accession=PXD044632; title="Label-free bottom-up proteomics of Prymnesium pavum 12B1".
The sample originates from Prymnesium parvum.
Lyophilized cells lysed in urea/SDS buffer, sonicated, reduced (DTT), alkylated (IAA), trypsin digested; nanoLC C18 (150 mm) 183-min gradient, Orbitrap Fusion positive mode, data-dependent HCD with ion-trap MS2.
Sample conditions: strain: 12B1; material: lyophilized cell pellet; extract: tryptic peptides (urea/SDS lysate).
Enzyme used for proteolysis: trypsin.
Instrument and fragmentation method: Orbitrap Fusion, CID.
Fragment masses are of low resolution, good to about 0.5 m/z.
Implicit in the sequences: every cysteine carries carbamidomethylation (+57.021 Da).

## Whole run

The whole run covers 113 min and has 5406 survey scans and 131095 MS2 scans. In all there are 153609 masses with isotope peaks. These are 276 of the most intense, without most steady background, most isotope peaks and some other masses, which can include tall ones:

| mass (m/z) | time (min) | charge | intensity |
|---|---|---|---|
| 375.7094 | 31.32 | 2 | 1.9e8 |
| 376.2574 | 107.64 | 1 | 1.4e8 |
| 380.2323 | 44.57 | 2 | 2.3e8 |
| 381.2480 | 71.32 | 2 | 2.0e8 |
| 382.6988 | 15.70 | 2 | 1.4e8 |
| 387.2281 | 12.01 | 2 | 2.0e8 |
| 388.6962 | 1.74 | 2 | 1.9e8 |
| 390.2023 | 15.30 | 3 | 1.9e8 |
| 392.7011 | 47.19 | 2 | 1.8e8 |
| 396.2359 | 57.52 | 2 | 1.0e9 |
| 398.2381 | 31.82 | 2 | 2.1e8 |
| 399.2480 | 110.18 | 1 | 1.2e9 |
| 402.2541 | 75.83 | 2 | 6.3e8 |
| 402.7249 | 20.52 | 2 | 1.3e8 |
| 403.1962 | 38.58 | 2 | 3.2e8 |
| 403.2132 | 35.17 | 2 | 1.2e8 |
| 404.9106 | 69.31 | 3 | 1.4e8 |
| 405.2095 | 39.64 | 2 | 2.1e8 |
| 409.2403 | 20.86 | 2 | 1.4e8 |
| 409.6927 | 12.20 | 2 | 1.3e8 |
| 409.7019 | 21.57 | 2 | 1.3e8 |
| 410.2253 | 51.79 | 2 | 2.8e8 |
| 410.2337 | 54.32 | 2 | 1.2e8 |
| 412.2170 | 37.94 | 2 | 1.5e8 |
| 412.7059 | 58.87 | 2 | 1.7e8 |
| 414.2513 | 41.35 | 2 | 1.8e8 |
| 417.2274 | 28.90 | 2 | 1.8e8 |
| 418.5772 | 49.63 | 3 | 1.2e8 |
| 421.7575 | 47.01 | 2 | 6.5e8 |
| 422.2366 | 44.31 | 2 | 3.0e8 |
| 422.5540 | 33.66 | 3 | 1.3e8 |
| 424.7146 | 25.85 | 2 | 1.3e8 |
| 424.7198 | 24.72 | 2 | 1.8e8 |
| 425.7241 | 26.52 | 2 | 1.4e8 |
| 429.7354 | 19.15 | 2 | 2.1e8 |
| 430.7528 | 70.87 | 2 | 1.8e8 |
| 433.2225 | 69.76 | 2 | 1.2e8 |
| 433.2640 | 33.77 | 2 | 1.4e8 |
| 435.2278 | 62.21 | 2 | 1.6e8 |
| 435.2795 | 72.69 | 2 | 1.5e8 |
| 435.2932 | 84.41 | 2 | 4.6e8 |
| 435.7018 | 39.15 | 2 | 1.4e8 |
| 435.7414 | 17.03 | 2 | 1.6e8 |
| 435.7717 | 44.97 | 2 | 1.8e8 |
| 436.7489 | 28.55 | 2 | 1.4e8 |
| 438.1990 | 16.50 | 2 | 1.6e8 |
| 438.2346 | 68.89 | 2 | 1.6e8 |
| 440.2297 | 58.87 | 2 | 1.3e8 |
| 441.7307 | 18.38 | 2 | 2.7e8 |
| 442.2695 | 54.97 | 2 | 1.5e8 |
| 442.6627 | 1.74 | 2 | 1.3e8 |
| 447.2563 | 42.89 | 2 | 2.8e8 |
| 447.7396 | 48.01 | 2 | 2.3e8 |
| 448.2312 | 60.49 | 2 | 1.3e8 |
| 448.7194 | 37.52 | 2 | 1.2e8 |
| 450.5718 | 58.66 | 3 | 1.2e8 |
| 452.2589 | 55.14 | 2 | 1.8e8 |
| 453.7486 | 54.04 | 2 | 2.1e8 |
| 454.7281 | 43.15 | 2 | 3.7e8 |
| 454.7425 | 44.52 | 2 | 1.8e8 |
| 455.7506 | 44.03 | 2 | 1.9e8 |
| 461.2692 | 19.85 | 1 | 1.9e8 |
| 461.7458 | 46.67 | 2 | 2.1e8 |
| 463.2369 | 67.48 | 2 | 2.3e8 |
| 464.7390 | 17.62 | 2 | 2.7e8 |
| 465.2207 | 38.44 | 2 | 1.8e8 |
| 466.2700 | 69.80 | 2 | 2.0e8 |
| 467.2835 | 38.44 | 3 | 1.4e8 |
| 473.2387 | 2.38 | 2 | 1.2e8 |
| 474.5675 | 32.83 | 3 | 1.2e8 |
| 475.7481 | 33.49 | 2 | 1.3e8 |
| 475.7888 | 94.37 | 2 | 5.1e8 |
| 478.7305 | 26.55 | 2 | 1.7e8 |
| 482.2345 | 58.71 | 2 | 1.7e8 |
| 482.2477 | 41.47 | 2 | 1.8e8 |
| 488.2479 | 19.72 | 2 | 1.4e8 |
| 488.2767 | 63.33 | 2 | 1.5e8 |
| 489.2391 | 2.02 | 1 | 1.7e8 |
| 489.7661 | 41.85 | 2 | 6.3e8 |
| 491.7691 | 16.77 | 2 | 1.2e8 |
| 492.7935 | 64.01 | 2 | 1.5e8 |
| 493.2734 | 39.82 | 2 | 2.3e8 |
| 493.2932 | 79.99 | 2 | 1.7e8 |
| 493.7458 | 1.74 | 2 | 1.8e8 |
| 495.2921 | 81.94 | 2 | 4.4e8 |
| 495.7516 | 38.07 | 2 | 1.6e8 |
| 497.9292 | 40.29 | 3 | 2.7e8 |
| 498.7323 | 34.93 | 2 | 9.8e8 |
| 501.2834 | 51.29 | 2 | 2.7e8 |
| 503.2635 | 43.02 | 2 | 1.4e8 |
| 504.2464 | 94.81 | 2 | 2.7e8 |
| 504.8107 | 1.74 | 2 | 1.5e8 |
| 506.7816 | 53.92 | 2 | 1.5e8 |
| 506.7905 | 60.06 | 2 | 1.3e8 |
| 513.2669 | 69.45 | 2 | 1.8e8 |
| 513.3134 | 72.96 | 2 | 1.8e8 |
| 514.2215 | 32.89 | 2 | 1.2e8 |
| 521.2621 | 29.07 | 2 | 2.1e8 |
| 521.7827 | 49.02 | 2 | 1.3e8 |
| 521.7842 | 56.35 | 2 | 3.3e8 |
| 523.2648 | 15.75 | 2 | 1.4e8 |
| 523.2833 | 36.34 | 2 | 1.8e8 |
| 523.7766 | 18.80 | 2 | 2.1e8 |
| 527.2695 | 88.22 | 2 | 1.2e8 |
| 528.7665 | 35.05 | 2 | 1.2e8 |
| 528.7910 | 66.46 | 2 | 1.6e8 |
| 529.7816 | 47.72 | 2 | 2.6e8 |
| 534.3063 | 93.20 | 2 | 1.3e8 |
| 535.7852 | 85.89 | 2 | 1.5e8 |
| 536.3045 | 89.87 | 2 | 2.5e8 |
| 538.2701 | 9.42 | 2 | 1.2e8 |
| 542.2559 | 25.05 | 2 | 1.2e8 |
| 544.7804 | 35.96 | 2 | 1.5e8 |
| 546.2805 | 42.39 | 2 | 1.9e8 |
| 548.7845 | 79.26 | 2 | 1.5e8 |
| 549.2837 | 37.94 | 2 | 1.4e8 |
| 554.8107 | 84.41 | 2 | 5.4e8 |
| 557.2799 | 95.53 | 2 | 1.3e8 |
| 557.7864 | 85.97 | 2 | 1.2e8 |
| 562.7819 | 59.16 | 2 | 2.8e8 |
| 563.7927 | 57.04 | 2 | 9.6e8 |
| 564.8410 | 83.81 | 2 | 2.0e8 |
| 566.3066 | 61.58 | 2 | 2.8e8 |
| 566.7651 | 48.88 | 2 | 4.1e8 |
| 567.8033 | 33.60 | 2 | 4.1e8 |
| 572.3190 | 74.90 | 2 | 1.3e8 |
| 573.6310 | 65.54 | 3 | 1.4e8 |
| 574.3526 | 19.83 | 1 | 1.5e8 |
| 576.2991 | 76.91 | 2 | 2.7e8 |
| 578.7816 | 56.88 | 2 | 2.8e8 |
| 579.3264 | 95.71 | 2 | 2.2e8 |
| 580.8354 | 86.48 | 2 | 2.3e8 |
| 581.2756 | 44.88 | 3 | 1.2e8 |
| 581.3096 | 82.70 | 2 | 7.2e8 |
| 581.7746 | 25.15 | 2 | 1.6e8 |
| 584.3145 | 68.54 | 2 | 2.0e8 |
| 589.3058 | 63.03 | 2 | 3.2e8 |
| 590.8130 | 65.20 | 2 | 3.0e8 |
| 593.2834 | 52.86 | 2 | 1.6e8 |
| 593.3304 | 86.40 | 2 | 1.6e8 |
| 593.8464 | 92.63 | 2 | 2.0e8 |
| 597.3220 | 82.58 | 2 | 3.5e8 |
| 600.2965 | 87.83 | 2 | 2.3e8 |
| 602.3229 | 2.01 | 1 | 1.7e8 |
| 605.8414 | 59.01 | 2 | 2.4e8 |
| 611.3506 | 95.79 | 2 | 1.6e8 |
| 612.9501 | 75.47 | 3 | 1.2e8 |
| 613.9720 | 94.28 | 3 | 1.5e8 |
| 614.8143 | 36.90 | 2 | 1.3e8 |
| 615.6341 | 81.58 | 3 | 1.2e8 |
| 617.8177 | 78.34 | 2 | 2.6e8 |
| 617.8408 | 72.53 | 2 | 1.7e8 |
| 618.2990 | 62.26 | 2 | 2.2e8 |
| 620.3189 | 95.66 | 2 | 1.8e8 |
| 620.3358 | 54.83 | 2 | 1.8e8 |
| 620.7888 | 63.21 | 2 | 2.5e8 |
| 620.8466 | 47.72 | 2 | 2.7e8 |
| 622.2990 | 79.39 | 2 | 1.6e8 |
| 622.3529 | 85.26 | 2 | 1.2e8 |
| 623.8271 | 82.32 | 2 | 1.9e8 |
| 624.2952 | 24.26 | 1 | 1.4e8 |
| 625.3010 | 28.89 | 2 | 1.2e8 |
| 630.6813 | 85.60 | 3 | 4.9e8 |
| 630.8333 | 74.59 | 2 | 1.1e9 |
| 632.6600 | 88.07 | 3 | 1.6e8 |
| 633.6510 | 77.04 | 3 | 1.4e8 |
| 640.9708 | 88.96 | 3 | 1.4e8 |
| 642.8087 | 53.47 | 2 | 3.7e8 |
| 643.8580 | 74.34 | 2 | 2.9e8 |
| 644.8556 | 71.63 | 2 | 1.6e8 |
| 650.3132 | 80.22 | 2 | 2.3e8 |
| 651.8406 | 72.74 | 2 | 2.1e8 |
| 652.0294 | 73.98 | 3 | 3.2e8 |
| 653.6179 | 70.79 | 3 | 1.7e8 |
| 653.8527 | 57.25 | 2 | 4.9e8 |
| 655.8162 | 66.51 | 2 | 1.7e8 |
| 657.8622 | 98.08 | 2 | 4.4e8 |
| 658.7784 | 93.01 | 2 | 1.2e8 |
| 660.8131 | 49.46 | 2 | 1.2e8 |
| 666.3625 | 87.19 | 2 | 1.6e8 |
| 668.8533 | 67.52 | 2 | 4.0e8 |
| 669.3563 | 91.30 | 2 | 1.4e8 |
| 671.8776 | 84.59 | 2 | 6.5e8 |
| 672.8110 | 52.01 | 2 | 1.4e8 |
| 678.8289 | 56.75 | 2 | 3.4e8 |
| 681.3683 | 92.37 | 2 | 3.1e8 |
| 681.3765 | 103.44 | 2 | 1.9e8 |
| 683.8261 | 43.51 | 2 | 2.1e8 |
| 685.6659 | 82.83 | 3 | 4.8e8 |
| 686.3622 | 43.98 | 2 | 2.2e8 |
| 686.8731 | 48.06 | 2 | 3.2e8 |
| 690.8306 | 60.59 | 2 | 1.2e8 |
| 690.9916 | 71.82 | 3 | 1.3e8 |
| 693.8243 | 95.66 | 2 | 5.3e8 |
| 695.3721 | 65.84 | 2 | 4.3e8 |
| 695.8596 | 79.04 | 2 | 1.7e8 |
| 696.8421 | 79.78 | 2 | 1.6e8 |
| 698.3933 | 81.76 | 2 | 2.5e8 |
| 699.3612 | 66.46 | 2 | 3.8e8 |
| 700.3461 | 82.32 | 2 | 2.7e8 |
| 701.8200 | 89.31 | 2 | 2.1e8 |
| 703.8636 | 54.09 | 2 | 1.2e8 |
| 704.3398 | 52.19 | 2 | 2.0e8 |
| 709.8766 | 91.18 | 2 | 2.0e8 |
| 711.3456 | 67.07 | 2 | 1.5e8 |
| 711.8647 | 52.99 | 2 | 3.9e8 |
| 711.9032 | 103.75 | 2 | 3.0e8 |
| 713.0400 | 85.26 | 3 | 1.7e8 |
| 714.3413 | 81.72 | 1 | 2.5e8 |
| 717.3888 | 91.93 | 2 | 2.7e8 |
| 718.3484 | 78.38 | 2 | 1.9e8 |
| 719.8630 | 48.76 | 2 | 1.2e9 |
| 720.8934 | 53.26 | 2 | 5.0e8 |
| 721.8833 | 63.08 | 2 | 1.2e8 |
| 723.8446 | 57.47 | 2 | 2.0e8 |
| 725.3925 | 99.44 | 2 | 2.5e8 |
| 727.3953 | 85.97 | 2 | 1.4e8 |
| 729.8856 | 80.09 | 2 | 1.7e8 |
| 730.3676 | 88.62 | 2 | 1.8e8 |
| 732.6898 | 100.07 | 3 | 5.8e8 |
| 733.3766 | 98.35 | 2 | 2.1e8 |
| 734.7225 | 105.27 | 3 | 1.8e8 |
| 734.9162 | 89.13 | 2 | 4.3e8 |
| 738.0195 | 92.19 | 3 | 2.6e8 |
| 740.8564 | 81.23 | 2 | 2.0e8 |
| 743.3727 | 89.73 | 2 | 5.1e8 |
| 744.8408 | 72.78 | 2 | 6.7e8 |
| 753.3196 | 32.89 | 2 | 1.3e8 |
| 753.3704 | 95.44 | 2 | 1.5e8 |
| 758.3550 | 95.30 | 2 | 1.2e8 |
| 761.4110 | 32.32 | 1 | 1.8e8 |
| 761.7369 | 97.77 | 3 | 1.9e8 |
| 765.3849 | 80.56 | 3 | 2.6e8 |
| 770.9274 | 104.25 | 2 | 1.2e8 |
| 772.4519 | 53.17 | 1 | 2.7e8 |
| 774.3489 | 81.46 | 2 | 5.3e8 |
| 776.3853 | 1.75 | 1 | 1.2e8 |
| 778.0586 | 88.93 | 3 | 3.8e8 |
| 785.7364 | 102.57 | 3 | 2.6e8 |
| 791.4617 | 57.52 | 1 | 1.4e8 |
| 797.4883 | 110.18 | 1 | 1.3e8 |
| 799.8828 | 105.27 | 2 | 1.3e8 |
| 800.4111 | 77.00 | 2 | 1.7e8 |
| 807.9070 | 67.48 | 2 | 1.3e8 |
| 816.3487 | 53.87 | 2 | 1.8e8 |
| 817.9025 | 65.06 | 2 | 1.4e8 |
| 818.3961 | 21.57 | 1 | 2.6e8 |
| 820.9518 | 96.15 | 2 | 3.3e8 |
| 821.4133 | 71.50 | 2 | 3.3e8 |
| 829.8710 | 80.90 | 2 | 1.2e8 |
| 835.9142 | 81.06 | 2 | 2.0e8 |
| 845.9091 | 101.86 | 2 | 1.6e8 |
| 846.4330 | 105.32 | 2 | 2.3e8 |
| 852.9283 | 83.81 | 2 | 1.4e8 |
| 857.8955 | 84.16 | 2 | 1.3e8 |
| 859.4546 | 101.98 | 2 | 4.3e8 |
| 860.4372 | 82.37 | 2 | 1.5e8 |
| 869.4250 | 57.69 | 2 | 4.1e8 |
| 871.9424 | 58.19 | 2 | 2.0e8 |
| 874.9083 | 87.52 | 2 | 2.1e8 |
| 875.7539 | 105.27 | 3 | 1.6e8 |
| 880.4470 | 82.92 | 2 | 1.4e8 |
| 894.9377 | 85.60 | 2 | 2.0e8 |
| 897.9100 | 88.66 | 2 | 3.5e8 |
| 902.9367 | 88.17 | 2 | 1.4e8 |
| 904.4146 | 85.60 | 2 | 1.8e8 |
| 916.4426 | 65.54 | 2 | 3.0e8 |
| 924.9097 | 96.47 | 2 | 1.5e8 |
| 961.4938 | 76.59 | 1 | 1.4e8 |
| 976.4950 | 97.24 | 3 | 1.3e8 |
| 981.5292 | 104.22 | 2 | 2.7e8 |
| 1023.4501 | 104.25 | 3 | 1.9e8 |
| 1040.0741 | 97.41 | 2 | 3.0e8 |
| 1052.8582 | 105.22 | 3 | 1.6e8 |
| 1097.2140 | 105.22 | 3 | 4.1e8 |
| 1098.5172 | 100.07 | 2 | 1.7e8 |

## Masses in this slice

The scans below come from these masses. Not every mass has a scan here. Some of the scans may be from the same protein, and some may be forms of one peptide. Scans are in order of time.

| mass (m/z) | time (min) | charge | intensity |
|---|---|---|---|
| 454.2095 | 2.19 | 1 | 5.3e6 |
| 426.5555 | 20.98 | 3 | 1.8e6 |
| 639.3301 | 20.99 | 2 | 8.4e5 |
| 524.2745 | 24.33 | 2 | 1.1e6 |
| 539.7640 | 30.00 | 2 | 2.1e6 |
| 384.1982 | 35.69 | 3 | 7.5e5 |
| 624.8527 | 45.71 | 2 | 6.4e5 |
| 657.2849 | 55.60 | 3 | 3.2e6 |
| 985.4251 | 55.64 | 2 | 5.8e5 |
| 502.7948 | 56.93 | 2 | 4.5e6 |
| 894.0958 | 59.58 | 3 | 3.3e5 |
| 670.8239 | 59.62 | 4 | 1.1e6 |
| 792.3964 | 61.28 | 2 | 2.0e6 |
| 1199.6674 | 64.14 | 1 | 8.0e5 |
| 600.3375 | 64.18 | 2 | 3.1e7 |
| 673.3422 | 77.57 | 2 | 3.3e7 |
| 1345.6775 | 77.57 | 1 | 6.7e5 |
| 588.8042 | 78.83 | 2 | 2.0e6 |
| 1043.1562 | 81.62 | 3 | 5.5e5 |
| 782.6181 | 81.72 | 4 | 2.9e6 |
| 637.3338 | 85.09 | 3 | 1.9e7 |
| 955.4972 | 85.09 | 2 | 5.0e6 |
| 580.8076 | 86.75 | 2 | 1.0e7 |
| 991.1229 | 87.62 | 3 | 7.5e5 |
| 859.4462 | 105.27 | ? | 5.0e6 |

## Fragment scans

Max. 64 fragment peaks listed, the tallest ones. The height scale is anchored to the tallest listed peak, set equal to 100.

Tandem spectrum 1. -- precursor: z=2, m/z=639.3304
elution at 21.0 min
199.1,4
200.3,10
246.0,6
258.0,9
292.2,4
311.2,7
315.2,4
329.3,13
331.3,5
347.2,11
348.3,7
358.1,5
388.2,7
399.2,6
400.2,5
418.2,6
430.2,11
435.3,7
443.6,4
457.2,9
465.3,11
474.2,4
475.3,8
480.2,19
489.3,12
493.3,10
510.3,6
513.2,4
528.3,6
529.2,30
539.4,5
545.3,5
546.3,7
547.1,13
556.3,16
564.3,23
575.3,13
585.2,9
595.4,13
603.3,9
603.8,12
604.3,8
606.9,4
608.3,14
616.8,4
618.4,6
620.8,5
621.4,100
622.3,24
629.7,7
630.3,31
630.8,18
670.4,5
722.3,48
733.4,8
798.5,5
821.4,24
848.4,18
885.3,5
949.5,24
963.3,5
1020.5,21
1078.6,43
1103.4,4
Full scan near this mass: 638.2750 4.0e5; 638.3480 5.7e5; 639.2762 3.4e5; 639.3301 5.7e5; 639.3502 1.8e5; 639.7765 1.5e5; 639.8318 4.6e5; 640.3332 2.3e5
First choice: AKEQVNQSFAR (0.99)
From: Magnesium transporter (AB1Y20_021554, A0AB34JMI6)
Assignments: {"200.3": "b2", "246.0": "y2", "311.2": "b3-H2O", "329.3": "b3", "457.2": "b4", "475.3": "y8++", "480.2": "y4", "528.3": "a5", "539.4": "b5-NH3", "556.3": "b5", "603.8": "y10++", "608.3": "y5", "630.3": "p-H2O++", "670.4": "b6", "722.3": "y6", "798.5": "b7", "821.4": "y7", "885.3": "b8", "949.5": "y8", "1078.6": "y9"}

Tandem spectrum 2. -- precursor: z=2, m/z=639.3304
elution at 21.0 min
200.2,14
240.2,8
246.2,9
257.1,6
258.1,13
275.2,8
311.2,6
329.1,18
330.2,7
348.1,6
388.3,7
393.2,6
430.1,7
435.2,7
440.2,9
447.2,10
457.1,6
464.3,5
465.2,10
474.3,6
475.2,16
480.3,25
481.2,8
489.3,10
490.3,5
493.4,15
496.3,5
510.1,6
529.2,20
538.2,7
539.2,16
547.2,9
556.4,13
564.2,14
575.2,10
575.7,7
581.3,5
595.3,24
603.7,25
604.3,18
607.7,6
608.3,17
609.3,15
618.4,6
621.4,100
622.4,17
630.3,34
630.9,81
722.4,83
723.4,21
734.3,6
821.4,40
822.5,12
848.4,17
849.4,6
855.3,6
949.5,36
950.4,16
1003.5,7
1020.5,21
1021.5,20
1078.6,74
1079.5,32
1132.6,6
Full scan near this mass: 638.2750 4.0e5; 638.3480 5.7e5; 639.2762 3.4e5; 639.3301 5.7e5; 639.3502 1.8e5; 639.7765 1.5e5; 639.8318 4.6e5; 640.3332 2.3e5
The same precursor as scan 1 and at about the same time. Shared peaks include that scan's y4, y5, y6, y7, y8, y8++, y9 and y10++.
First choice: AKEQVNQSFAR (0.99)
From: Magnesium transporter (AB1Y20_021554, A0AB34JMI6)
Assignments: {"200.2": "b2", "246.2": "y2", "311.2": "b3-H2O", "329.1": "b3", "393.2": "y3", "440.2": "b4-NH3", "475.2": "y8++", "480.3": "y4", "481.2": "y4 isotope", "538.2": "b5-H2O", "539.2": "b5-NH3", "556.4": "b5", "604.3": "y10++", "608.3": "y5", "630.3": "p-H2O++", "722.4": "y6", "723.4": "y6 isotope", "821.4": "y7", "822.5": "y7 isotope", "949.5": "y8", "950.4": "y8 isotope", "1078.6": "y9", "1079.5": "y9 isotope"}

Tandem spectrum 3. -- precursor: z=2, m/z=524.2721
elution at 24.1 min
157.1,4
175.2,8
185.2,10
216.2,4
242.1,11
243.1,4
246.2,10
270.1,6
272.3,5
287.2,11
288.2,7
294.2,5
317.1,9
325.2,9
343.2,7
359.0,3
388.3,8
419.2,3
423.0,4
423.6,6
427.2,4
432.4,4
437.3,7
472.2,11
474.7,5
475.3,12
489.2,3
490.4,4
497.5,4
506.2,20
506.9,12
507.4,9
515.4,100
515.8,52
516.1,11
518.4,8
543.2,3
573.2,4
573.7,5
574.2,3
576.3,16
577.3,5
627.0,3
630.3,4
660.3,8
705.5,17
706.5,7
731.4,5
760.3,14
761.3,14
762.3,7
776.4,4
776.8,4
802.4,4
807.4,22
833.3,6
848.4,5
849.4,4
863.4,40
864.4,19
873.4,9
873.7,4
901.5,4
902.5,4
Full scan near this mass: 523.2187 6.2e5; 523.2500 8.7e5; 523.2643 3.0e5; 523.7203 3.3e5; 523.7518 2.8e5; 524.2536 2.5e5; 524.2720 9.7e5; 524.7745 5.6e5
First choice: ALSAETSAAAR (0.99)
From: PDZ domain-containing protein (AB1Y20_017316, A0AB34JNZ8)
Assignments: {"175.2": "y1", "185.2": "b2", "246.2": "y2", "272.3": "b3", "317.1": "y3", "325.2": "b4-H2O", "343.2": "b4", "388.3": "y4", "472.2": "b5", "475.3": "y5", "515.4": "p-H2O++", "576.3": "y6", "577.3": "y6 isotope", "660.3": "b7", "705.5": "y7", "706.5": "y7 isotope", "731.4": "b8", "776.4": "y8", "802.4": "b9", "863.4": "y9", "864.4": "y9 isotope", "873.4": "b10"}

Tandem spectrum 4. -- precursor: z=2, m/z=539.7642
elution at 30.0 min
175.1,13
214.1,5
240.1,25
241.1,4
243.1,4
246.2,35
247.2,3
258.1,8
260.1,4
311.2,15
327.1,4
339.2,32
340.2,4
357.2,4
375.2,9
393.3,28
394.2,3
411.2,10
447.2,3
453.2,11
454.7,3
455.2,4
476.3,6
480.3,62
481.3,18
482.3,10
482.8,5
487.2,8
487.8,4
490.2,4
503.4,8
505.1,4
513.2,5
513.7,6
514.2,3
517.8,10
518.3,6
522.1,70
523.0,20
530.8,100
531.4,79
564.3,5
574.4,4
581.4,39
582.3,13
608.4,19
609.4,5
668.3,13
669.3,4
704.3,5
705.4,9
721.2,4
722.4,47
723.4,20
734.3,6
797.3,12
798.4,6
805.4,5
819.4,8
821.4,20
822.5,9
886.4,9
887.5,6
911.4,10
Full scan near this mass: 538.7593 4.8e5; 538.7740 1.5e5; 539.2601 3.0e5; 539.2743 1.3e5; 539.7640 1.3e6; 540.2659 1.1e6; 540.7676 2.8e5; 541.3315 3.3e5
Relative to scan 1, this peptide measures about 199.13 Da lighter. Recurring here: that scan's y2, y4, y5, y6 and y7. Moved by the same mass: that scan's b4 to 258.1 (b2 here), b5 to 357.2 (b3 here).
First choice: EQVNQSFAR (0.99)
From: Magnesium transporter (AB1Y20_021554, A0AB34JMI6)
Assignments: {"175.1": "y1", "240.1": "b2-H2O", "246.2": "y2", "258.1": "b2", "339.2": "b3-H2O", "357.2": "b3", "375.2": "y3-H2O", "393.3": "y3", "394.2": "y3 isotope", "411.2": "y7++", "453.2": "b4-H2O", "480.3": "y4", "481.3": "y4 isotope", "530.8": "p-H2O++", "581.4": "b5-H2O", "608.4": "y5", "609.4": "y5 isotope", "668.3": "b6-H2O", "704.3": "y6-H2O", "705.4": "y6-NH3", "722.4": "y6", "723.4": "y6 isotope", "821.4": "y7", "822.5": "y7 isotope", "886.4": "b8-H2O"}

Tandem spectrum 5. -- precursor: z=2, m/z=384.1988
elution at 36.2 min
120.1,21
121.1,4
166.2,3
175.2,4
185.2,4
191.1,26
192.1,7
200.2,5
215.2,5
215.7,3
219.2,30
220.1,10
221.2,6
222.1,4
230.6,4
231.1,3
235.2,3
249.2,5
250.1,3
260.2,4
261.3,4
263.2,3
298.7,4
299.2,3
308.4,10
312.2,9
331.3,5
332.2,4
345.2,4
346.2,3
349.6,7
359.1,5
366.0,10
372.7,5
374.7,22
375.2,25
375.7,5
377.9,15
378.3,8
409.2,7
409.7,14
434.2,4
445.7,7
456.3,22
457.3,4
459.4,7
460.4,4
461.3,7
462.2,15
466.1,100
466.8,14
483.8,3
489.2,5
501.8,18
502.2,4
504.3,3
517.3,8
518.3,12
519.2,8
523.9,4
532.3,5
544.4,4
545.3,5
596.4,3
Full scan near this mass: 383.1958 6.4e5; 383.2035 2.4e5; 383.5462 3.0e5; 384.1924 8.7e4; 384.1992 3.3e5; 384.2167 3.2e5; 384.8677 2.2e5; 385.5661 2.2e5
First choice: none found

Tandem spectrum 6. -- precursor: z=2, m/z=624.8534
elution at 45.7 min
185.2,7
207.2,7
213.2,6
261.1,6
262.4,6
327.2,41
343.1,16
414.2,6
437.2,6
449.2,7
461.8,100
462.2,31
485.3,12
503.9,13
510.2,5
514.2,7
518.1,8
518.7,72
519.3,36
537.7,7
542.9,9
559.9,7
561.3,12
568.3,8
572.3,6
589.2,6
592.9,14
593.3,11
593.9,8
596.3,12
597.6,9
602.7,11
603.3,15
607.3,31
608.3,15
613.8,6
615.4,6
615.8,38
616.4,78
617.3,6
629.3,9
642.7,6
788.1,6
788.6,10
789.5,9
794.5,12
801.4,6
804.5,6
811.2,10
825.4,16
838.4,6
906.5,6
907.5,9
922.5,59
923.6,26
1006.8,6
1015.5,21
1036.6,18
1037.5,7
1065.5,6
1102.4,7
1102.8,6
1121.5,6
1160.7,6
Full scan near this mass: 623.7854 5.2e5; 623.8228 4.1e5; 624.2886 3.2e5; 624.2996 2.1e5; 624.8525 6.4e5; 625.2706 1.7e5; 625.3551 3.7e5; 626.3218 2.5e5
First choice: VLNPPVGSAAPAR (0.99)
From: Fe2OG dioxygenase domain-containing protein (AB1Y20_010630, A0AB34IS33)
Assignments: {"185.2": "a2", "213.2": "b2", "327.2": "b3", "343.1": "y3", "414.2": "y4", "461.8": "y10++", "485.3": "y5", "518.7": "y11++", "572.3": "y6", "603.3": "b6-NH3", "615.8": "p-H2O++", "629.3": "y7", "825.4": "y9", "906.5": "b10", "922.5": "y10", "923.6": "y10 isotope", "1036.6": "y11", "1037.5": "y11 isotope"}

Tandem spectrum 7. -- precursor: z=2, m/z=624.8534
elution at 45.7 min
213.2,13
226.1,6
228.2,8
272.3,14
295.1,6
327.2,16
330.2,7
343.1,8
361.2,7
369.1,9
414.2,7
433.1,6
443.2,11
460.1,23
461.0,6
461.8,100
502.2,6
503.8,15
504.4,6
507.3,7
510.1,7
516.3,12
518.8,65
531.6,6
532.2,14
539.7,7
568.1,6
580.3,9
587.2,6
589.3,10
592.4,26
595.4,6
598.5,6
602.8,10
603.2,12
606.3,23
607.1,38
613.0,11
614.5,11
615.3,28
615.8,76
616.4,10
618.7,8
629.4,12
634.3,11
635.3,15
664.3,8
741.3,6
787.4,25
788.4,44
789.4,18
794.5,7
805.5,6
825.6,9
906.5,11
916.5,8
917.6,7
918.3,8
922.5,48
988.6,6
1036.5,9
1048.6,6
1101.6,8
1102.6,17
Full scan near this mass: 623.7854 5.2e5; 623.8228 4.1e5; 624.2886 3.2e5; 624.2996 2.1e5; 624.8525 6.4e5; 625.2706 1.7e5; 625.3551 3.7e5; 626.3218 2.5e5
The same precursor as scan 6 and at about the same time. Recurring here: that scan's y3, y4, y7, y9, y10, y10++, y11 and y11++.
First choice: VLNPPVGSAAPAR (0.99)
From: Fe2OG dioxygenase domain-containing protein (AB1Y20_010630, A0AB34IS33)
Assignments: {"213.2": "b2", "228.2": "y2-H2O", "327.2": "b3", "343.1": "y3", "414.2": "y4", "461.8": "y10++", "504.4": "b5-NH3", "518.8": "y11++", "592.4": "a6", "603.2": "b6-NH3", "615.8": "p-H2O++", "629.4": "y7", "825.6": "y9", "906.5": "b10", "922.5": "y10", "1036.5": "y11"}

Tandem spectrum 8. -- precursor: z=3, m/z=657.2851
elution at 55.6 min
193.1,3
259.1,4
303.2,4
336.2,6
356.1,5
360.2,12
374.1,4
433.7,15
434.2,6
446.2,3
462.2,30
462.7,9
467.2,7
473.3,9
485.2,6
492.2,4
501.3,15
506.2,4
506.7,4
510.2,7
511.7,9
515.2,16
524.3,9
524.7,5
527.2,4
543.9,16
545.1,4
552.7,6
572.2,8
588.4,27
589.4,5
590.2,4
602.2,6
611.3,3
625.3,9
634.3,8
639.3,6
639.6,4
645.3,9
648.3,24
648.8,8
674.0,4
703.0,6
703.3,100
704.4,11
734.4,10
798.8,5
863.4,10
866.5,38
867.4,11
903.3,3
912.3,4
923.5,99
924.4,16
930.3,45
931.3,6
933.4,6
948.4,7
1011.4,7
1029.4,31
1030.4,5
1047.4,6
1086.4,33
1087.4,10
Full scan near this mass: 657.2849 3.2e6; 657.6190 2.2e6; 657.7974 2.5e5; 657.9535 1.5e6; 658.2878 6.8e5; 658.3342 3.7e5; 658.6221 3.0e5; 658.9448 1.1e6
First choice: EDEESKDDVGYDDIGGVK (0.99)
From: Cell division cycle protein 48 (AB1Y20_016926, A0AB34ICJ4)
Assignments: {"303.2": "y3", "356.1": "b3-H2O", "360.2": "y4", "374.1": "b3", "433.7": "y8++", "462.2": "y9++", "473.3": "y5", "485.2": "b4-H2O", "511.7": "y10++", "515.2": "b9-H2O++", "524.3": "b9++", "543.9": "b10-H2O++", "552.7": "b10++", "572.2": "b5-H2O", "588.4": "y6", "589.4": "y6 isotope", "625.3": "b11-H2O++", "634.3": "b11++", "703.3": "y7", "704.4": "y7 isotope", "734.4": "y14++", "798.8": "y15++", "866.5": "y8", "867.4": "y8 isotope", "923.5": "y9", "924.4": "y9 isotope", "930.3": "b8-H2O", "948.4": "b8", "1029.4": "b9-H2O", "1047.4": "b9", "1086.4": "b10-H2O", "1087.4": "b10-H2O isotope"}

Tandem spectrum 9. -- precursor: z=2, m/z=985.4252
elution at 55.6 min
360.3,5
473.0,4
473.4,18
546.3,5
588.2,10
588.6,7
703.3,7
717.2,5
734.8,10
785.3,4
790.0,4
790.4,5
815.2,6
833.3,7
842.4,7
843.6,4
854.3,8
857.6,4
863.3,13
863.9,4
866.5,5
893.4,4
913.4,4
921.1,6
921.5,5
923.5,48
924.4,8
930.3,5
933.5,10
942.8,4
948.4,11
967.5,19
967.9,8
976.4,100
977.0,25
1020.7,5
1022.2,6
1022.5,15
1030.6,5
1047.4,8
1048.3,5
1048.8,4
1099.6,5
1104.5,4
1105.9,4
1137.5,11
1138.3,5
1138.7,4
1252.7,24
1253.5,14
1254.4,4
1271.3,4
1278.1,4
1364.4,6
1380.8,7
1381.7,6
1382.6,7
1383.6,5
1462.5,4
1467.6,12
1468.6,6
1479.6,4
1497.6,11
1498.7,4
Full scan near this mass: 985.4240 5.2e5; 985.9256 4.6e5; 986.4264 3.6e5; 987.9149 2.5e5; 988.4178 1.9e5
Same neutral mass as scan 8, at another charge and at about the same time. Shared peaks include that scan's b9, y4, y5, y6, y7, y8, y9 and y14++.
First choice: EDEESKDDVGYDDIGGVK (0.99)
From: Cell division cycle protein 48 (AB1Y20_016926, A0AB34ICJ4)
Assignments: {"360.3": "y4", "473.4": "y5", "588.2": "y6", "703.3": "y7", "734.8": "y14++", "833.3": "b7", "863.3": "y16++ or b16++", "866.5": "y8", "921.1": "y17++", "923.5": "y9", "924.4": "y9 isotope", "930.3": "b8-H2O", "948.4": "b8", "976.4": "p-H2O++", "1022.5": "y10", "1047.4": "b9", "1048.3": "b9 isotope", "1104.5": "b10", "1137.5": "y11", "1252.7": "y12", "1253.5": "y12 isotope", "1364.4": "b12-H2O", "1380.8": "y13", "1381.7": "y13 isotope", "1382.6": "b12", "1383.6": "b12 isotope", "1467.6": "y14", "1468.6": "y14 isotope", "1479.6": "b13-H2O", "1497.6": "b13", "1498.7": "b13 isotope"}

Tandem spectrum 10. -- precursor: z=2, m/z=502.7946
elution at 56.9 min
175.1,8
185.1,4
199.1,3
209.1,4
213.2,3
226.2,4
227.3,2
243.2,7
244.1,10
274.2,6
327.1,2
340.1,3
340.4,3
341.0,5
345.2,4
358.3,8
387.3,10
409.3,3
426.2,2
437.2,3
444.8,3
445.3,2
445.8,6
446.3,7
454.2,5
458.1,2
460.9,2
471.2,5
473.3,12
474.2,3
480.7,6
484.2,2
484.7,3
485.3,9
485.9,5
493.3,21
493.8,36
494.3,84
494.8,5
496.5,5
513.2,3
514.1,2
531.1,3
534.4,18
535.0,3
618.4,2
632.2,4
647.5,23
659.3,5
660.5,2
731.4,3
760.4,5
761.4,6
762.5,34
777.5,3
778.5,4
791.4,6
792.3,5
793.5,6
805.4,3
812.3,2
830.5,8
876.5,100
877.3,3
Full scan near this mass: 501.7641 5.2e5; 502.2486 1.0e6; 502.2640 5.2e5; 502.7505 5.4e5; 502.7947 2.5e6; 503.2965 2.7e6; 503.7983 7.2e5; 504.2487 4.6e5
First choice: KNDLFLVR (0.99)
From: Cell division cycle protein 48 (AB1Y20_016926, A0AB34ICJ4)
Assignments: {"175.1": "y1", "226.2": "b2-NH3", "243.2": "b2", "274.2": "y2", "358.3": "b3", "387.3": "y3", "454.2": "b4-NH3", "471.2": "b4", "494.3": "p-H2O++", "534.4": "y4", "618.4": "b5", "647.5": "y5", "731.4": "b6", "762.5": "y6", "830.5": "b7", "876.5": "y7", "877.3": "y7 isotope"}

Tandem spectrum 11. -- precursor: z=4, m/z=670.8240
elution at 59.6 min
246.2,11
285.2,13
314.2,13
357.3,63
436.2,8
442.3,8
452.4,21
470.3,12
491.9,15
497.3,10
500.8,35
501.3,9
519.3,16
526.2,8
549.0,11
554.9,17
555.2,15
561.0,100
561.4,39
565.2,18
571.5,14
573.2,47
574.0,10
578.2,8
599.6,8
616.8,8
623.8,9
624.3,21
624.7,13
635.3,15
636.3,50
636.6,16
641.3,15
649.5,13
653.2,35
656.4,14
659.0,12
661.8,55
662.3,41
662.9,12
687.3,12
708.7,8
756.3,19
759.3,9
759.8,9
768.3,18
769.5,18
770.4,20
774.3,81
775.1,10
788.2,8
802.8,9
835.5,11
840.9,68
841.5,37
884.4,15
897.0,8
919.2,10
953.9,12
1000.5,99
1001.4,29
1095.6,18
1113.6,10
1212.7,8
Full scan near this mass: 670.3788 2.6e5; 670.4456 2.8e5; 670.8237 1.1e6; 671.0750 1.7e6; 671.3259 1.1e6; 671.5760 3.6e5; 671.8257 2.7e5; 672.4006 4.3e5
First choice: FHSFPASPEPSYSTPGRPPPANPSR (0.99)
From: Magnesium transporter (AB1Y20_021554, A0AB34JMI6)
Assignments: {"285.2": "b2", "436.2": "b8++", "500.8": "b9++", "519.3": "b4", "526.2": "y5-H2O", "561.0": "y16+++", "623.8": "y12++", "636.6": "y18+++", "641.3": "y6", "687.3": "b6", "708.7": "b13-H2O++", "756.3": "b7-H2O", "768.3": "b14++", "774.3": "b7", "775.1": "b7 isotope", "835.5": "y8", "840.9": "y16++", "953.9": "y18++", "1000.5": "b9", "1001.4": "b9 isotope", "1095.6": "b21-H2O++"}

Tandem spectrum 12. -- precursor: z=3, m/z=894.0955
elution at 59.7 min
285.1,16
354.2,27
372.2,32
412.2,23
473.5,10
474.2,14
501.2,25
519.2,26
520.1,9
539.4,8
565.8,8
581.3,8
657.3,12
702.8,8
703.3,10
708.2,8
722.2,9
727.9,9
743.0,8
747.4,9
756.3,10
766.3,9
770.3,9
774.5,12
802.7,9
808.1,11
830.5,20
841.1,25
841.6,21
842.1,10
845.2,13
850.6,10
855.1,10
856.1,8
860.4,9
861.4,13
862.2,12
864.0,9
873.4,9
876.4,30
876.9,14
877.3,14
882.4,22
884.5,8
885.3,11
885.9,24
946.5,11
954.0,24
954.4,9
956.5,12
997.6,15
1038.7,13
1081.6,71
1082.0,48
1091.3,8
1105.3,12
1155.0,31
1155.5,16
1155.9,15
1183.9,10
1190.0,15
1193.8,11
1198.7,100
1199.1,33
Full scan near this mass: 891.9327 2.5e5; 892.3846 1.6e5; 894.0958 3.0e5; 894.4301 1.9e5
The same neutral mass as scan 11, at another charge and at about the same time. The peaks in common include that scan's b2, b4, b7, y16++ and y18++.
First choice: FHSFPASPEPSYSTPGRPPPANPSR (0.90)
From: Magnesium transporter (AB1Y20_021554, A0AB34JMI6)
Assignments: {"285.1": "b2", "354.2": "b3-H2O", "372.2": "b3", "501.2": "b4-H2O or b9++", "519.2": "b4", "520.1": "b4 isotope", "756.3": "b7-H2O", "774.5": "b7", "808.1": "b15-H2O++", "841.1": "y16++", "954.0": "y18++", "997.6": "y19++", "1081.6": "y21++", "1155.0": "y22++", "1198.7": "y23++"}

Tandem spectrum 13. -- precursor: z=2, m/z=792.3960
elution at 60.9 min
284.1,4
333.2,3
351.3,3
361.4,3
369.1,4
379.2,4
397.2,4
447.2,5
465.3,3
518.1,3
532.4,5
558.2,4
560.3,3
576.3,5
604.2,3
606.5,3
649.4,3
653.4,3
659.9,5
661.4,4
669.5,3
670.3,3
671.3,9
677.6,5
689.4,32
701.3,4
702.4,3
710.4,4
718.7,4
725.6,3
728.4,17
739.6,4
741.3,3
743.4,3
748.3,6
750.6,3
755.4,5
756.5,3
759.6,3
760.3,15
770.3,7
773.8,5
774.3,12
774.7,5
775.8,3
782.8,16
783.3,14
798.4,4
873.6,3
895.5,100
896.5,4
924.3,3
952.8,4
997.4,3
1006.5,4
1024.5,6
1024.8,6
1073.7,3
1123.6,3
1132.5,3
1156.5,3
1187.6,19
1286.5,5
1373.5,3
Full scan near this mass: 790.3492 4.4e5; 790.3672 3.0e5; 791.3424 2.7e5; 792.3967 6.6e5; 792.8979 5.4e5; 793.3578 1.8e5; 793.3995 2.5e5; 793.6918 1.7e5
First choice: LPSVYEPPPPSSDAK (0.99)
From: Magnesium transporter (AB1Y20_021554, A0AB34JMI6)
Assignments: {"333.2": "y3", "351.3": "y7++", "379.2": "b4-H2O", "397.2": "b4", "532.4": "a5", "560.3": "b5", "604.2": "y6", "661.4": "a6", "671.3": "b6-H2O", "689.4": "b6", "701.3": "y7", "783.3": "p-H2O++", "798.4": "y8", "895.5": "y9", "896.5": "y9 isotope", "1006.5": "y10-H2O", "1024.5": "y10", "1187.6": "y11"}

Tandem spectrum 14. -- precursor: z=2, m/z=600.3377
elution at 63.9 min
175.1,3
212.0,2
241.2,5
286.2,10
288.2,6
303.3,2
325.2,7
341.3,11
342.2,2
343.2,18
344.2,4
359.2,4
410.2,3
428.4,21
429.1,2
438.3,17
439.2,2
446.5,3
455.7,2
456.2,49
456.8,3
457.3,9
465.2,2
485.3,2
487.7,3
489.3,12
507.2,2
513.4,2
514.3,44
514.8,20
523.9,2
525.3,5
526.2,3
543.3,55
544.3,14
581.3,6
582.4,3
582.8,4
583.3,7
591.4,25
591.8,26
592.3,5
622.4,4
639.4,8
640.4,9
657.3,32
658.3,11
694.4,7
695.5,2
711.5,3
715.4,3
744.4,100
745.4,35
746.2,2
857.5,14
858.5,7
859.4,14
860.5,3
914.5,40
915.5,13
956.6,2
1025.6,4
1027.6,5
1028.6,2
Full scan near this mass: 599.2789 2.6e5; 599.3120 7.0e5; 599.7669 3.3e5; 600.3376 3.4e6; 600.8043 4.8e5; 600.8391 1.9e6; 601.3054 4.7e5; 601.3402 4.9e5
First choice: TALGISNPSALR (0.99)
From: Cell division cycle protein 48 (AB1Y20_016926, A0AB34ICJ4)
Assignments: {"175.1": "y1", "286.2": "b3", "288.2": "y2", "325.2": "b4-H2O", "341.3": "y3-H2O", "343.2": "b4", "359.2": "y3", "428.4": "a5", "438.3": "b5-H2O", "456.2": "b5", "514.3": "y10++", "543.3": "y5 or b6", "591.4": "p-H2O++", "640.4": "b7-NH3 or y6-NH3", "657.3": "y6", "658.3": "y6 isotope", "744.4": "y7", "745.4": "y7 isotope", "857.5": "y8", "858.5": "y8 isotope", "914.5": "y9", "915.5": "y9 isotope", "1025.6": "b11", "1027.6": "y10", "1028.6": "y10 isotope"}

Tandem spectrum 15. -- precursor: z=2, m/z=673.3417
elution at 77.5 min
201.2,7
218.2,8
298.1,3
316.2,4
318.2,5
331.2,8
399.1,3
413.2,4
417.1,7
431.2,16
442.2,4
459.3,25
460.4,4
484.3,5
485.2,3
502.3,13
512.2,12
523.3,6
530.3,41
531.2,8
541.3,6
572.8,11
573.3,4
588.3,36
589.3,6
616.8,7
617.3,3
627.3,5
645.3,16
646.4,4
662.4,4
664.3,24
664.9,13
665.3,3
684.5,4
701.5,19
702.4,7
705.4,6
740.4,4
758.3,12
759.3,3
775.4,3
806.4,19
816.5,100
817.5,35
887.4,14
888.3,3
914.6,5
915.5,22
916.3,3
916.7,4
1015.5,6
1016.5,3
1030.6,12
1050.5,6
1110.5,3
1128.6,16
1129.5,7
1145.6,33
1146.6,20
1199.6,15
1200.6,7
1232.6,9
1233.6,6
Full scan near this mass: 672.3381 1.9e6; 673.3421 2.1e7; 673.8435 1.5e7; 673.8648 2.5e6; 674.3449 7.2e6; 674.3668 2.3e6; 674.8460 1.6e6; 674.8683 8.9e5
First choice: LSDDVDLEQIAK (0.99)
From: Cell division cycle protein 48 (AB1Y20_016926, A0AB34ICJ4)
Assignments: {"218.2": "y2", "298.1": "b3-H2O", "316.2": "b3", "331.2": "y3", "413.2": "b4-H2O", "431.2": "b4", "459.3": "y4", "460.4": "y4 isotope", "502.3": "a5", "512.2": "b5-H2O", "530.3": "b5", "531.2": "b5 isotope", "573.3": "y10++", "588.3": "y5", "589.3": "y5 isotope", "616.8": "y11++", "627.3": "b6-H2O", "645.3": "b6", "646.4": "b6 isotope", "664.3": "p-H2O++", "701.5": "y6", "702.4": "y6 isotope", "740.4": "b7-H2O", "758.3": "b7", "759.3": "b7 isotope", "816.5": "y7", "817.5": "y7 isotope", "887.4": "b8", "888.3": "b8 isotope", "915.5": "y8", "916.3": "y8 isotope", "1015.5": "b9", "1016.5": "b9 isotope", "1030.6": "y9", "1110.5": "b10-H2O", "1128.6": "b10", "1129.5": "b10 isotope", "1145.6": "y10", "1146.6": "y10 isotope", "1199.6": "b11", "1200.6": "b11 isotope", "1232.6": "y11", "1233.6": "y11 isotope"}

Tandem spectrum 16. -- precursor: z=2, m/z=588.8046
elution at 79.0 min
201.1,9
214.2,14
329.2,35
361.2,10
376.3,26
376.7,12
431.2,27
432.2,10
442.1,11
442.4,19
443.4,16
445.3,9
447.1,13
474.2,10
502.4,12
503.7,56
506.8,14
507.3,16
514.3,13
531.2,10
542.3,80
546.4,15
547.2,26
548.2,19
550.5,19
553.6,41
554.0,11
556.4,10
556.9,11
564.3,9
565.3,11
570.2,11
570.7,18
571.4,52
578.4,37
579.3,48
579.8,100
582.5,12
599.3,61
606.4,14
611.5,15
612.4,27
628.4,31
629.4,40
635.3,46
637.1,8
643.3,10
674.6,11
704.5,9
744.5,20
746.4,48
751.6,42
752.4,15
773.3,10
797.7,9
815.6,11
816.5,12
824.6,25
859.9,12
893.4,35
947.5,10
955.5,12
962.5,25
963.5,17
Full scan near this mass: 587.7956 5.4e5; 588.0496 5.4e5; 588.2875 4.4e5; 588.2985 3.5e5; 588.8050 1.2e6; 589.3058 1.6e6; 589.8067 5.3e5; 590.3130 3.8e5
First choice: GILM[Oxidation]FGPPGSGK (0.99)
From: Cell division cycle protein 48 (AB1Y20_016926, A0AB34ICJ4)
Assignments: {"431.2": "b4", "432.2": "b4 isotope", "445.3": "y5", "503.7": "y10++", "542.3": "y6", "578.4": "b5", "579.8": "p-H2O++", "599.3": "y7", "635.3": "b6", "746.4": "y8", "893.4": "y9", "955.5": "b10-H2O"}

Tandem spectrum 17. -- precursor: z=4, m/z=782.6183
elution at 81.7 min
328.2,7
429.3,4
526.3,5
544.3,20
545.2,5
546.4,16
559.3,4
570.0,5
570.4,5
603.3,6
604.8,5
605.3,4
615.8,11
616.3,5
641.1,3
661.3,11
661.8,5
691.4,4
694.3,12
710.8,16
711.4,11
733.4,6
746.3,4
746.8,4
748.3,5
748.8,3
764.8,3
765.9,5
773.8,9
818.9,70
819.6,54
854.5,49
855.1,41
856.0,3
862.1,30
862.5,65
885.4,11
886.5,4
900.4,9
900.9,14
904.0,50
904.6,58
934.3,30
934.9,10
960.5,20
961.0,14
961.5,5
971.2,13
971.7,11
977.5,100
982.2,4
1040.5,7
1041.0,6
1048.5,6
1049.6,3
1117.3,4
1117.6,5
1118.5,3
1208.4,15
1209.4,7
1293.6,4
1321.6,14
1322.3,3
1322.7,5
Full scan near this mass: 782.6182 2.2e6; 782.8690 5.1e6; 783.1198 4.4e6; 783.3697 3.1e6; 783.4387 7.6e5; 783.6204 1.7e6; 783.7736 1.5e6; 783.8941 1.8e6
First choice: VVETDPDEYCIVAPDTVIHCEGEPVKR (0.90)
From: Cell division cycle protein 48 (AB1Y20_016926, A0AB34ICJ4)
Assignments: {"328.2": "b3", "429.3": "b4", "526.3": "b5-H2O", "544.3": "b5", "545.2": "b5 isotope", "546.4": "y14+++", "661.3": "b11++", "694.3": "y18+++", "710.8": "b12++", "818.9": "y14++", "854.5": "y15++", "862.5": "y22+++", "885.4": "b8", "886.5": "b8 isotope", "900.4": "y23+++", "904.0": "y16++", "934.3": "y24+++", "960.5": "y17++", "977.5": "y25+++", "1040.5": "y18++", "1048.5": "b9", "1049.6": "b9 isotope", "1208.4": "b10", "1209.4": "b10 isotope", "1293.6": "a11", "1321.6": "b11"}

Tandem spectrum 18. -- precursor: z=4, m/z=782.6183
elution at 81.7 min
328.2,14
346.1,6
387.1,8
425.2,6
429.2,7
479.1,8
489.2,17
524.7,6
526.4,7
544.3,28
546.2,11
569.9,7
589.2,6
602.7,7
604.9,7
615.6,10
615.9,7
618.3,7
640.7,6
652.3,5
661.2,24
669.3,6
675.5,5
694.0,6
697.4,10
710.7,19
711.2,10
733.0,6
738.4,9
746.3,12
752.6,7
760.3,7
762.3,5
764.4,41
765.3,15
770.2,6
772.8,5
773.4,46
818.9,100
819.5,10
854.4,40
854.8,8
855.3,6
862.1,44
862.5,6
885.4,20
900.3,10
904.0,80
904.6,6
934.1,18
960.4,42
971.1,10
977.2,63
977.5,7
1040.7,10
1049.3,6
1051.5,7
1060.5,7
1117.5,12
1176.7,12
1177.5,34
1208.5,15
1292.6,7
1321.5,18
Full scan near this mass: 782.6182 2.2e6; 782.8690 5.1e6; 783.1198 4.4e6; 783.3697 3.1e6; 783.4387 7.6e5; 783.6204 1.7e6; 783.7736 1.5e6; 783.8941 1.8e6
Same precursor as scan 17 and at about the same time. The peaks in common include scan 17's y14+++, y15++, y16++, y17++, y18++, y22+++, y24+++ and y25+++.
First choice: VVETDPDEYCIVAPDTVIHCEGEPVKR (0.90)
From: Cell division cycle protein 48 (AB1Y20_016926, A0AB34ICJ4)
Assignments: {"328.2": "b3", "429.2": "b4", "544.3": "b5", "546.2": "y14+++", "746.3": "b13++", "818.9": "y14++", "854.4": "y15++", "862.1": "y22+++", "885.4": "b8", "904.0": "y16++", "934.1": "y24+++", "960.4": "y17++", "977.2": "y25+++", "1040.7": "y18++", "1177.5": "y20-H2O++", "1208.5": "b10", "1292.6": "y22++", "1321.5": "b11"}

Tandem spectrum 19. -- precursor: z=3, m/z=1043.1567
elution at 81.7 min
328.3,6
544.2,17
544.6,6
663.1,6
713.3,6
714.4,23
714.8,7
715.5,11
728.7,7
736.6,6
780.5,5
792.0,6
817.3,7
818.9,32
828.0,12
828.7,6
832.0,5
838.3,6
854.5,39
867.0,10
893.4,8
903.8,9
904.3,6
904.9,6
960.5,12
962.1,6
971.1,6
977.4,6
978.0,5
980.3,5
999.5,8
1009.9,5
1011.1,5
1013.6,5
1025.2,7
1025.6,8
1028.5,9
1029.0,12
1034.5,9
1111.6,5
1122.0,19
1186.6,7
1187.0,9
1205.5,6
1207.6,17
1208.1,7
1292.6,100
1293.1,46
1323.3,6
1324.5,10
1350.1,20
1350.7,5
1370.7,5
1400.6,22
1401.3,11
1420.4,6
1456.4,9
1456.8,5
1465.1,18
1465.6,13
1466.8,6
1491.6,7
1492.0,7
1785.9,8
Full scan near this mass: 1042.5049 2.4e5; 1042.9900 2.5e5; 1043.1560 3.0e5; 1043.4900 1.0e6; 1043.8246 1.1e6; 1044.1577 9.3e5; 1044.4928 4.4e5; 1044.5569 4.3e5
The same neutral mass as scan 17, at another charge and at about the same time. The peaks in common include that scan's b3, b5, y14++, y15++, y16++, y17++ and y25+++.
First choice: VVETDPDEYCIVAPDTVIHCEGEPVKR (0.99)
From: Cell division cycle protein 48 (AB1Y20_016926, A0AB34ICJ4)
Assignments: {"328.3": "b3", "544.2": "b5", "818.9": "y14++", "854.5": "y15++", "903.8": "y16++", "960.5": "y17++", "977.4": "y25+++", "1111.6": "y9", "1122.0": "y19++", "1187.0": "y20++", "1207.6": "y10-NH3", "1292.6": "y22++", "1350.1": "y23++", "1400.6": "y24++", "1456.4": "y25-H2O++", "1465.1": "y25++", "1491.6": "b13"}

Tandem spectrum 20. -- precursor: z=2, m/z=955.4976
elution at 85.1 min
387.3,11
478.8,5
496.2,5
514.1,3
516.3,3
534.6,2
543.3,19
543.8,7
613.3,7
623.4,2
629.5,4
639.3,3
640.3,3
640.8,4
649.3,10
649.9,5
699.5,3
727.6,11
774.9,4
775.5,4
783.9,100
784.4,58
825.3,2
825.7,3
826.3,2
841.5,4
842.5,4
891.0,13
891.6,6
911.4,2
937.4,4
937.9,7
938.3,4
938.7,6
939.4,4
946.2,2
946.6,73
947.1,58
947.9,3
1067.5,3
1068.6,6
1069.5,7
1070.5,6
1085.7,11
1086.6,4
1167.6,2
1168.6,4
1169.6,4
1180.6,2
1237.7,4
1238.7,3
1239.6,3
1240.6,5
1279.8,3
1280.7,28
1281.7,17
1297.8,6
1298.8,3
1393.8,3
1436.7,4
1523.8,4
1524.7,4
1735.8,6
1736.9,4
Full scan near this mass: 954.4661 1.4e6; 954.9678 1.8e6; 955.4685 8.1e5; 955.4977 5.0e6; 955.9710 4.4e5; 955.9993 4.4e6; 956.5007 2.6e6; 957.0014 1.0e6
First choice: EVDIGVPDENGRLEVLR (0.99)
From: Cell division cycle protein 48 (AB1Y20_016926, A0AB34ICJ4)
Assignments: {"387.3": "y3", "478.8": "y8++", "496.2": "b5-H2O", "516.3": "y4", "543.3": "y9++", "613.3": "b6", "629.5": "y5", "649.3": "y11++", "727.6": "y13++", "783.9": "y14++", "825.3": "b8", "841.5": "y15++", "891.0": "y16++", "946.6": "p-H2O++", "1068.6": "b10", "1085.7": "y9", "1086.6": "y9 isotope", "1279.8": "y11-H2O", "1280.7": "y11-NH3", "1281.7": "b12", "1297.8": "y11", "1298.8": "y11 isotope", "1436.7": "y13-NH3", "1523.8": "b14", "1524.7": "b14 isotope", "1735.8": "b16", "1736.9": "b16 isotope"}

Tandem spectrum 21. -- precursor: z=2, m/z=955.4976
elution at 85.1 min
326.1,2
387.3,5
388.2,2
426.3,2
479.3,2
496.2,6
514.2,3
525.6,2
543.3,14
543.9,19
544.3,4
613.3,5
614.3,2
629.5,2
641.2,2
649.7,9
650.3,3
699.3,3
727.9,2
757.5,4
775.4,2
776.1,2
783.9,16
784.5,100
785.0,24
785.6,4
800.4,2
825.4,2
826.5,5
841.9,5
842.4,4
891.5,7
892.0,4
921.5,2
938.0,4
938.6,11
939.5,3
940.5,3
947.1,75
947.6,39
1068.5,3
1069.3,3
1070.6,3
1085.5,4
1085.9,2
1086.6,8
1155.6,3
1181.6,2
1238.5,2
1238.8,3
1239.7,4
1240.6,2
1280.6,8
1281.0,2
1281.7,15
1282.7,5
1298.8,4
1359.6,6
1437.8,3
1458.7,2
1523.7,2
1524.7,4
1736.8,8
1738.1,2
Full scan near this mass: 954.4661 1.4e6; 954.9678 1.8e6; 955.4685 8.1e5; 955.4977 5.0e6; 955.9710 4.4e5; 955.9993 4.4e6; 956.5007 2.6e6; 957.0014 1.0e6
Same precursor as scan 20 and at about the same time. Recurring here: that scan's b12, b14, y3, y5, y9, y9++, y11++ and y14++.
First choice: EVDIGVPDENGRLEVLR (0.99)
From: Cell division cycle protein 48 (AB1Y20_016926, A0AB34ICJ4)
Assignments: {"326.1": "b3-H2O", "387.3": "y3", "496.2": "b5-H2O", "514.2": "b5", "543.3": "y9++", "613.3": "b6", "614.3": "b6 isotope", "629.5": "y5", "649.7": "y11++", "783.9": "y14++", "842.4": "y7", "938.6": "y8-H2O", "1085.5": "y9", "1280.6": "y11-NH3", "1281.7": "b12", "1282.7": "b12 isotope", "1523.7": "b14"}

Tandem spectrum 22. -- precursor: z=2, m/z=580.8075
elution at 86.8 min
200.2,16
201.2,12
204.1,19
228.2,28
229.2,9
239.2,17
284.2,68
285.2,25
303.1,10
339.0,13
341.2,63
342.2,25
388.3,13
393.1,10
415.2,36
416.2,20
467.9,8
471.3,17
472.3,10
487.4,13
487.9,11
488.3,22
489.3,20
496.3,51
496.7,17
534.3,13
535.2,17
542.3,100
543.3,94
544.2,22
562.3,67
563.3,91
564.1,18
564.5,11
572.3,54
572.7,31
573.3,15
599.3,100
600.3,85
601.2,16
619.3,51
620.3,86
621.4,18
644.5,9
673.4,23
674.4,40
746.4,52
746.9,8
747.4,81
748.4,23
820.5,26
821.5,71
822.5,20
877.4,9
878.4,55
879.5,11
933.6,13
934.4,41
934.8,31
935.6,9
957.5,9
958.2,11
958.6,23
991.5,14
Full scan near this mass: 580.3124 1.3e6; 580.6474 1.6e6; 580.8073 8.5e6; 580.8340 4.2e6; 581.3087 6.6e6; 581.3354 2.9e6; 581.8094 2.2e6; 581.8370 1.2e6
Relative to scan 16, this peptide measures about 15.99 Da lighter. Shared peaks include scan 16's y6, y7 and y8. Shifted by that mass: that scan's b4 to 415.2, b5 to 562.3, b6 to 619.3, y9 to 877.4.
First choice: GILMFGPPGSGK (0.90)
From: Cell division cycle protein 48 (AB1Y20_016926, A0AB34ICJ4)
Assignments: {"204.1": "y2", "284.2": "b3", "415.2": "b4", "534.3": "a5", "542.3": "y6", "562.3": "b5", "599.3": "y7", "619.3": "b6", "746.4": "y8", "877.4": "y9", "957.5": "b10"}

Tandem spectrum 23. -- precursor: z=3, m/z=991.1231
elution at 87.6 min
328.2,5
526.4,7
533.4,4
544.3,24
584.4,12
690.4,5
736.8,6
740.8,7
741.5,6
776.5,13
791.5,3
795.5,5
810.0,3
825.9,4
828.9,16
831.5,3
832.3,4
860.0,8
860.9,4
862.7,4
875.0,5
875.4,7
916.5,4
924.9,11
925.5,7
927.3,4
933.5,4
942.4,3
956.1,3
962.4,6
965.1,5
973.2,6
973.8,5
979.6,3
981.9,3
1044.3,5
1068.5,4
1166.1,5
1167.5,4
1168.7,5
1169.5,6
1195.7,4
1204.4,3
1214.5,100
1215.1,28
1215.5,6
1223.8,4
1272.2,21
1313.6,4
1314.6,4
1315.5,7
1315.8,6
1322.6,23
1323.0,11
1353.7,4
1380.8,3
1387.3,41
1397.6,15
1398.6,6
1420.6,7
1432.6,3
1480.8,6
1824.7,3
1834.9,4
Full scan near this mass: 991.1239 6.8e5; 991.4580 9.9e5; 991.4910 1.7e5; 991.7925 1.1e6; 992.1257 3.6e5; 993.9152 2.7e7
Relative to scan 17, the neutral mass is about 156.10 Da lighter. Recurring here: scan 17's b3 and b5. Shifted by that mass, divided by the ion's charge: that scan's y14++ to 740.8 (y13++ here), y15++ to 776.5 (y14++ here), y16++ to 825.9 (y15++ here), y18++ to 962.4 (y17++ here).
First choice: VVETDPDEYCIVAPDTVIHCEGEPVK (0.99)
From: Cell division cycle protein 48 (AB1Y20_016926, A0AB34ICJ4)
Assignments: {"328.2": "b3", "526.4": "b5-H2O", "544.3": "b5", "584.4": "y10++", "740.8": "y13++", "776.5": "y14++", "825.9": "y15++", "962.4": "y17++", "1044.3": "y18++", "1068.5": "y9", "1166.1": "y20++", "1167.5": "y10", "1214.5": "y21++", "1272.2": "y22++", "1322.6": "y23++", "1387.3": "y24++", "1420.6": "b12", "1480.8": "y13"}

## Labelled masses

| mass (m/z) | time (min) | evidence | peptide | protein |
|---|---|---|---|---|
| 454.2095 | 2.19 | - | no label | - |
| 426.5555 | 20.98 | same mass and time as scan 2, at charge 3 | AKEQVNQSFAR | Magnesium transporter (A0AB34JMI6) |
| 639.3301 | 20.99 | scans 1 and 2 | AKEQVNQSFAR | Magnesium transporter (A0AB34JMI6) |
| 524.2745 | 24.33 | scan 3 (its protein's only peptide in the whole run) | ALSAETSAAAR | PDZ domain-containing protein (A0AB34JNZ8) (rests on one peptide) |
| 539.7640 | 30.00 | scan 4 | EQVNQSFAR | Magnesium transporter (A0AB34JMI6) |
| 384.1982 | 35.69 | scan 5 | no label | - |
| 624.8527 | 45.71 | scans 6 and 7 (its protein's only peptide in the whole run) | VLNPPVGSAAPAR | Fe2OG dioxygenase domain-containing protein (A0AB34IS33) (rests on one peptide) |
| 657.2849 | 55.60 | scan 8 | EDEESKDDVGYDDIGGVK | Cell division cycle protein 48 (A0AB34ICJ4) |
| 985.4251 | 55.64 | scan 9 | EDEESKDDVGYDDIGGVK | Cell division cycle protein 48 (A0AB34ICJ4) |
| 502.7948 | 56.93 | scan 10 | KNDLFLVR | Cell division cycle protein 48 (A0AB34ICJ4) |
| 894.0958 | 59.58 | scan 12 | FHSFPASPEPSYSTPGRPPPANPSR | Magnesium transporter (A0AB34JMI6) |
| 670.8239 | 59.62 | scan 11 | FHSFPASPEPSYSTPGRPPPANPSR | Magnesium transporter (A0AB34JMI6) |
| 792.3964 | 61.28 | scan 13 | LPSVYEPPPPSSDAK | Magnesium transporter (A0AB34JMI6) |
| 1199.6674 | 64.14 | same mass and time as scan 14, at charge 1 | TALGISNPSALR | Cell division cycle protein 48 (A0AB34ICJ4) |
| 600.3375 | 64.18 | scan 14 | TALGISNPSALR | Cell division cycle protein 48 (A0AB34ICJ4) |
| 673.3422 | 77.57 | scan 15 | LSDDVDLEQIAK | Cell division cycle protein 48 (A0AB34ICJ4) |
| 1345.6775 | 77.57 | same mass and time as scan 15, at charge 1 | LSDDVDLEQIAK | Cell division cycle protein 48 (A0AB34ICJ4) |
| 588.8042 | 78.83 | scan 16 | GILM[Oxidation]FGPPGSGK | Cell division cycle protein 48 (A0AB34ICJ4) |
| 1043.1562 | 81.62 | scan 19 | VVETDPDEYCIVAPDTVIHCEGEPVKR | Cell division cycle protein 48 (A0AB34ICJ4) |
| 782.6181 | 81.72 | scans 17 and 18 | VVETDPDEYCIVAPDTVIHCEGEPVKR | Cell division cycle protein 48 (A0AB34ICJ4) |
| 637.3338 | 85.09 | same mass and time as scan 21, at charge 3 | EVDIGVPDENGRLEVLR | Cell division cycle protein 48 (A0AB34ICJ4) |
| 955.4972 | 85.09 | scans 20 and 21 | EVDIGVPDENGRLEVLR | Cell division cycle protein 48 (A0AB34ICJ4) |
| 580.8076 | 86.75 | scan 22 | GILMFGPPGSGK | Cell division cycle protein 48 (A0AB34ICJ4) |
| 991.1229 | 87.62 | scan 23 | VVETDPDEYCIVAPDTVIHCEGEPVK | Cell division cycle protein 48 (A0AB34ICJ4) |
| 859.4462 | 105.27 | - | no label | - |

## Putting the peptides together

- Scans 1, 2, 4, 11, 12 and 13: 4 peptides of Magnesium transporter (AB1Y20_021554, A0AB34JMI6). These scans cover residues 332-357 and 471-495 of its 561 residues.
- Scans 8, 9, 10, 14, 15, 16, 17, 18, 19, 20, 21, 22 and 23: 8 peptides of Cell division cycle protein 48 (AB1Y20_016926, A0AB34ICJ4). These scans cover residues 122-129, 139-183, 213-224, 339-355, 363-374 and 427-438 of its 781 residues.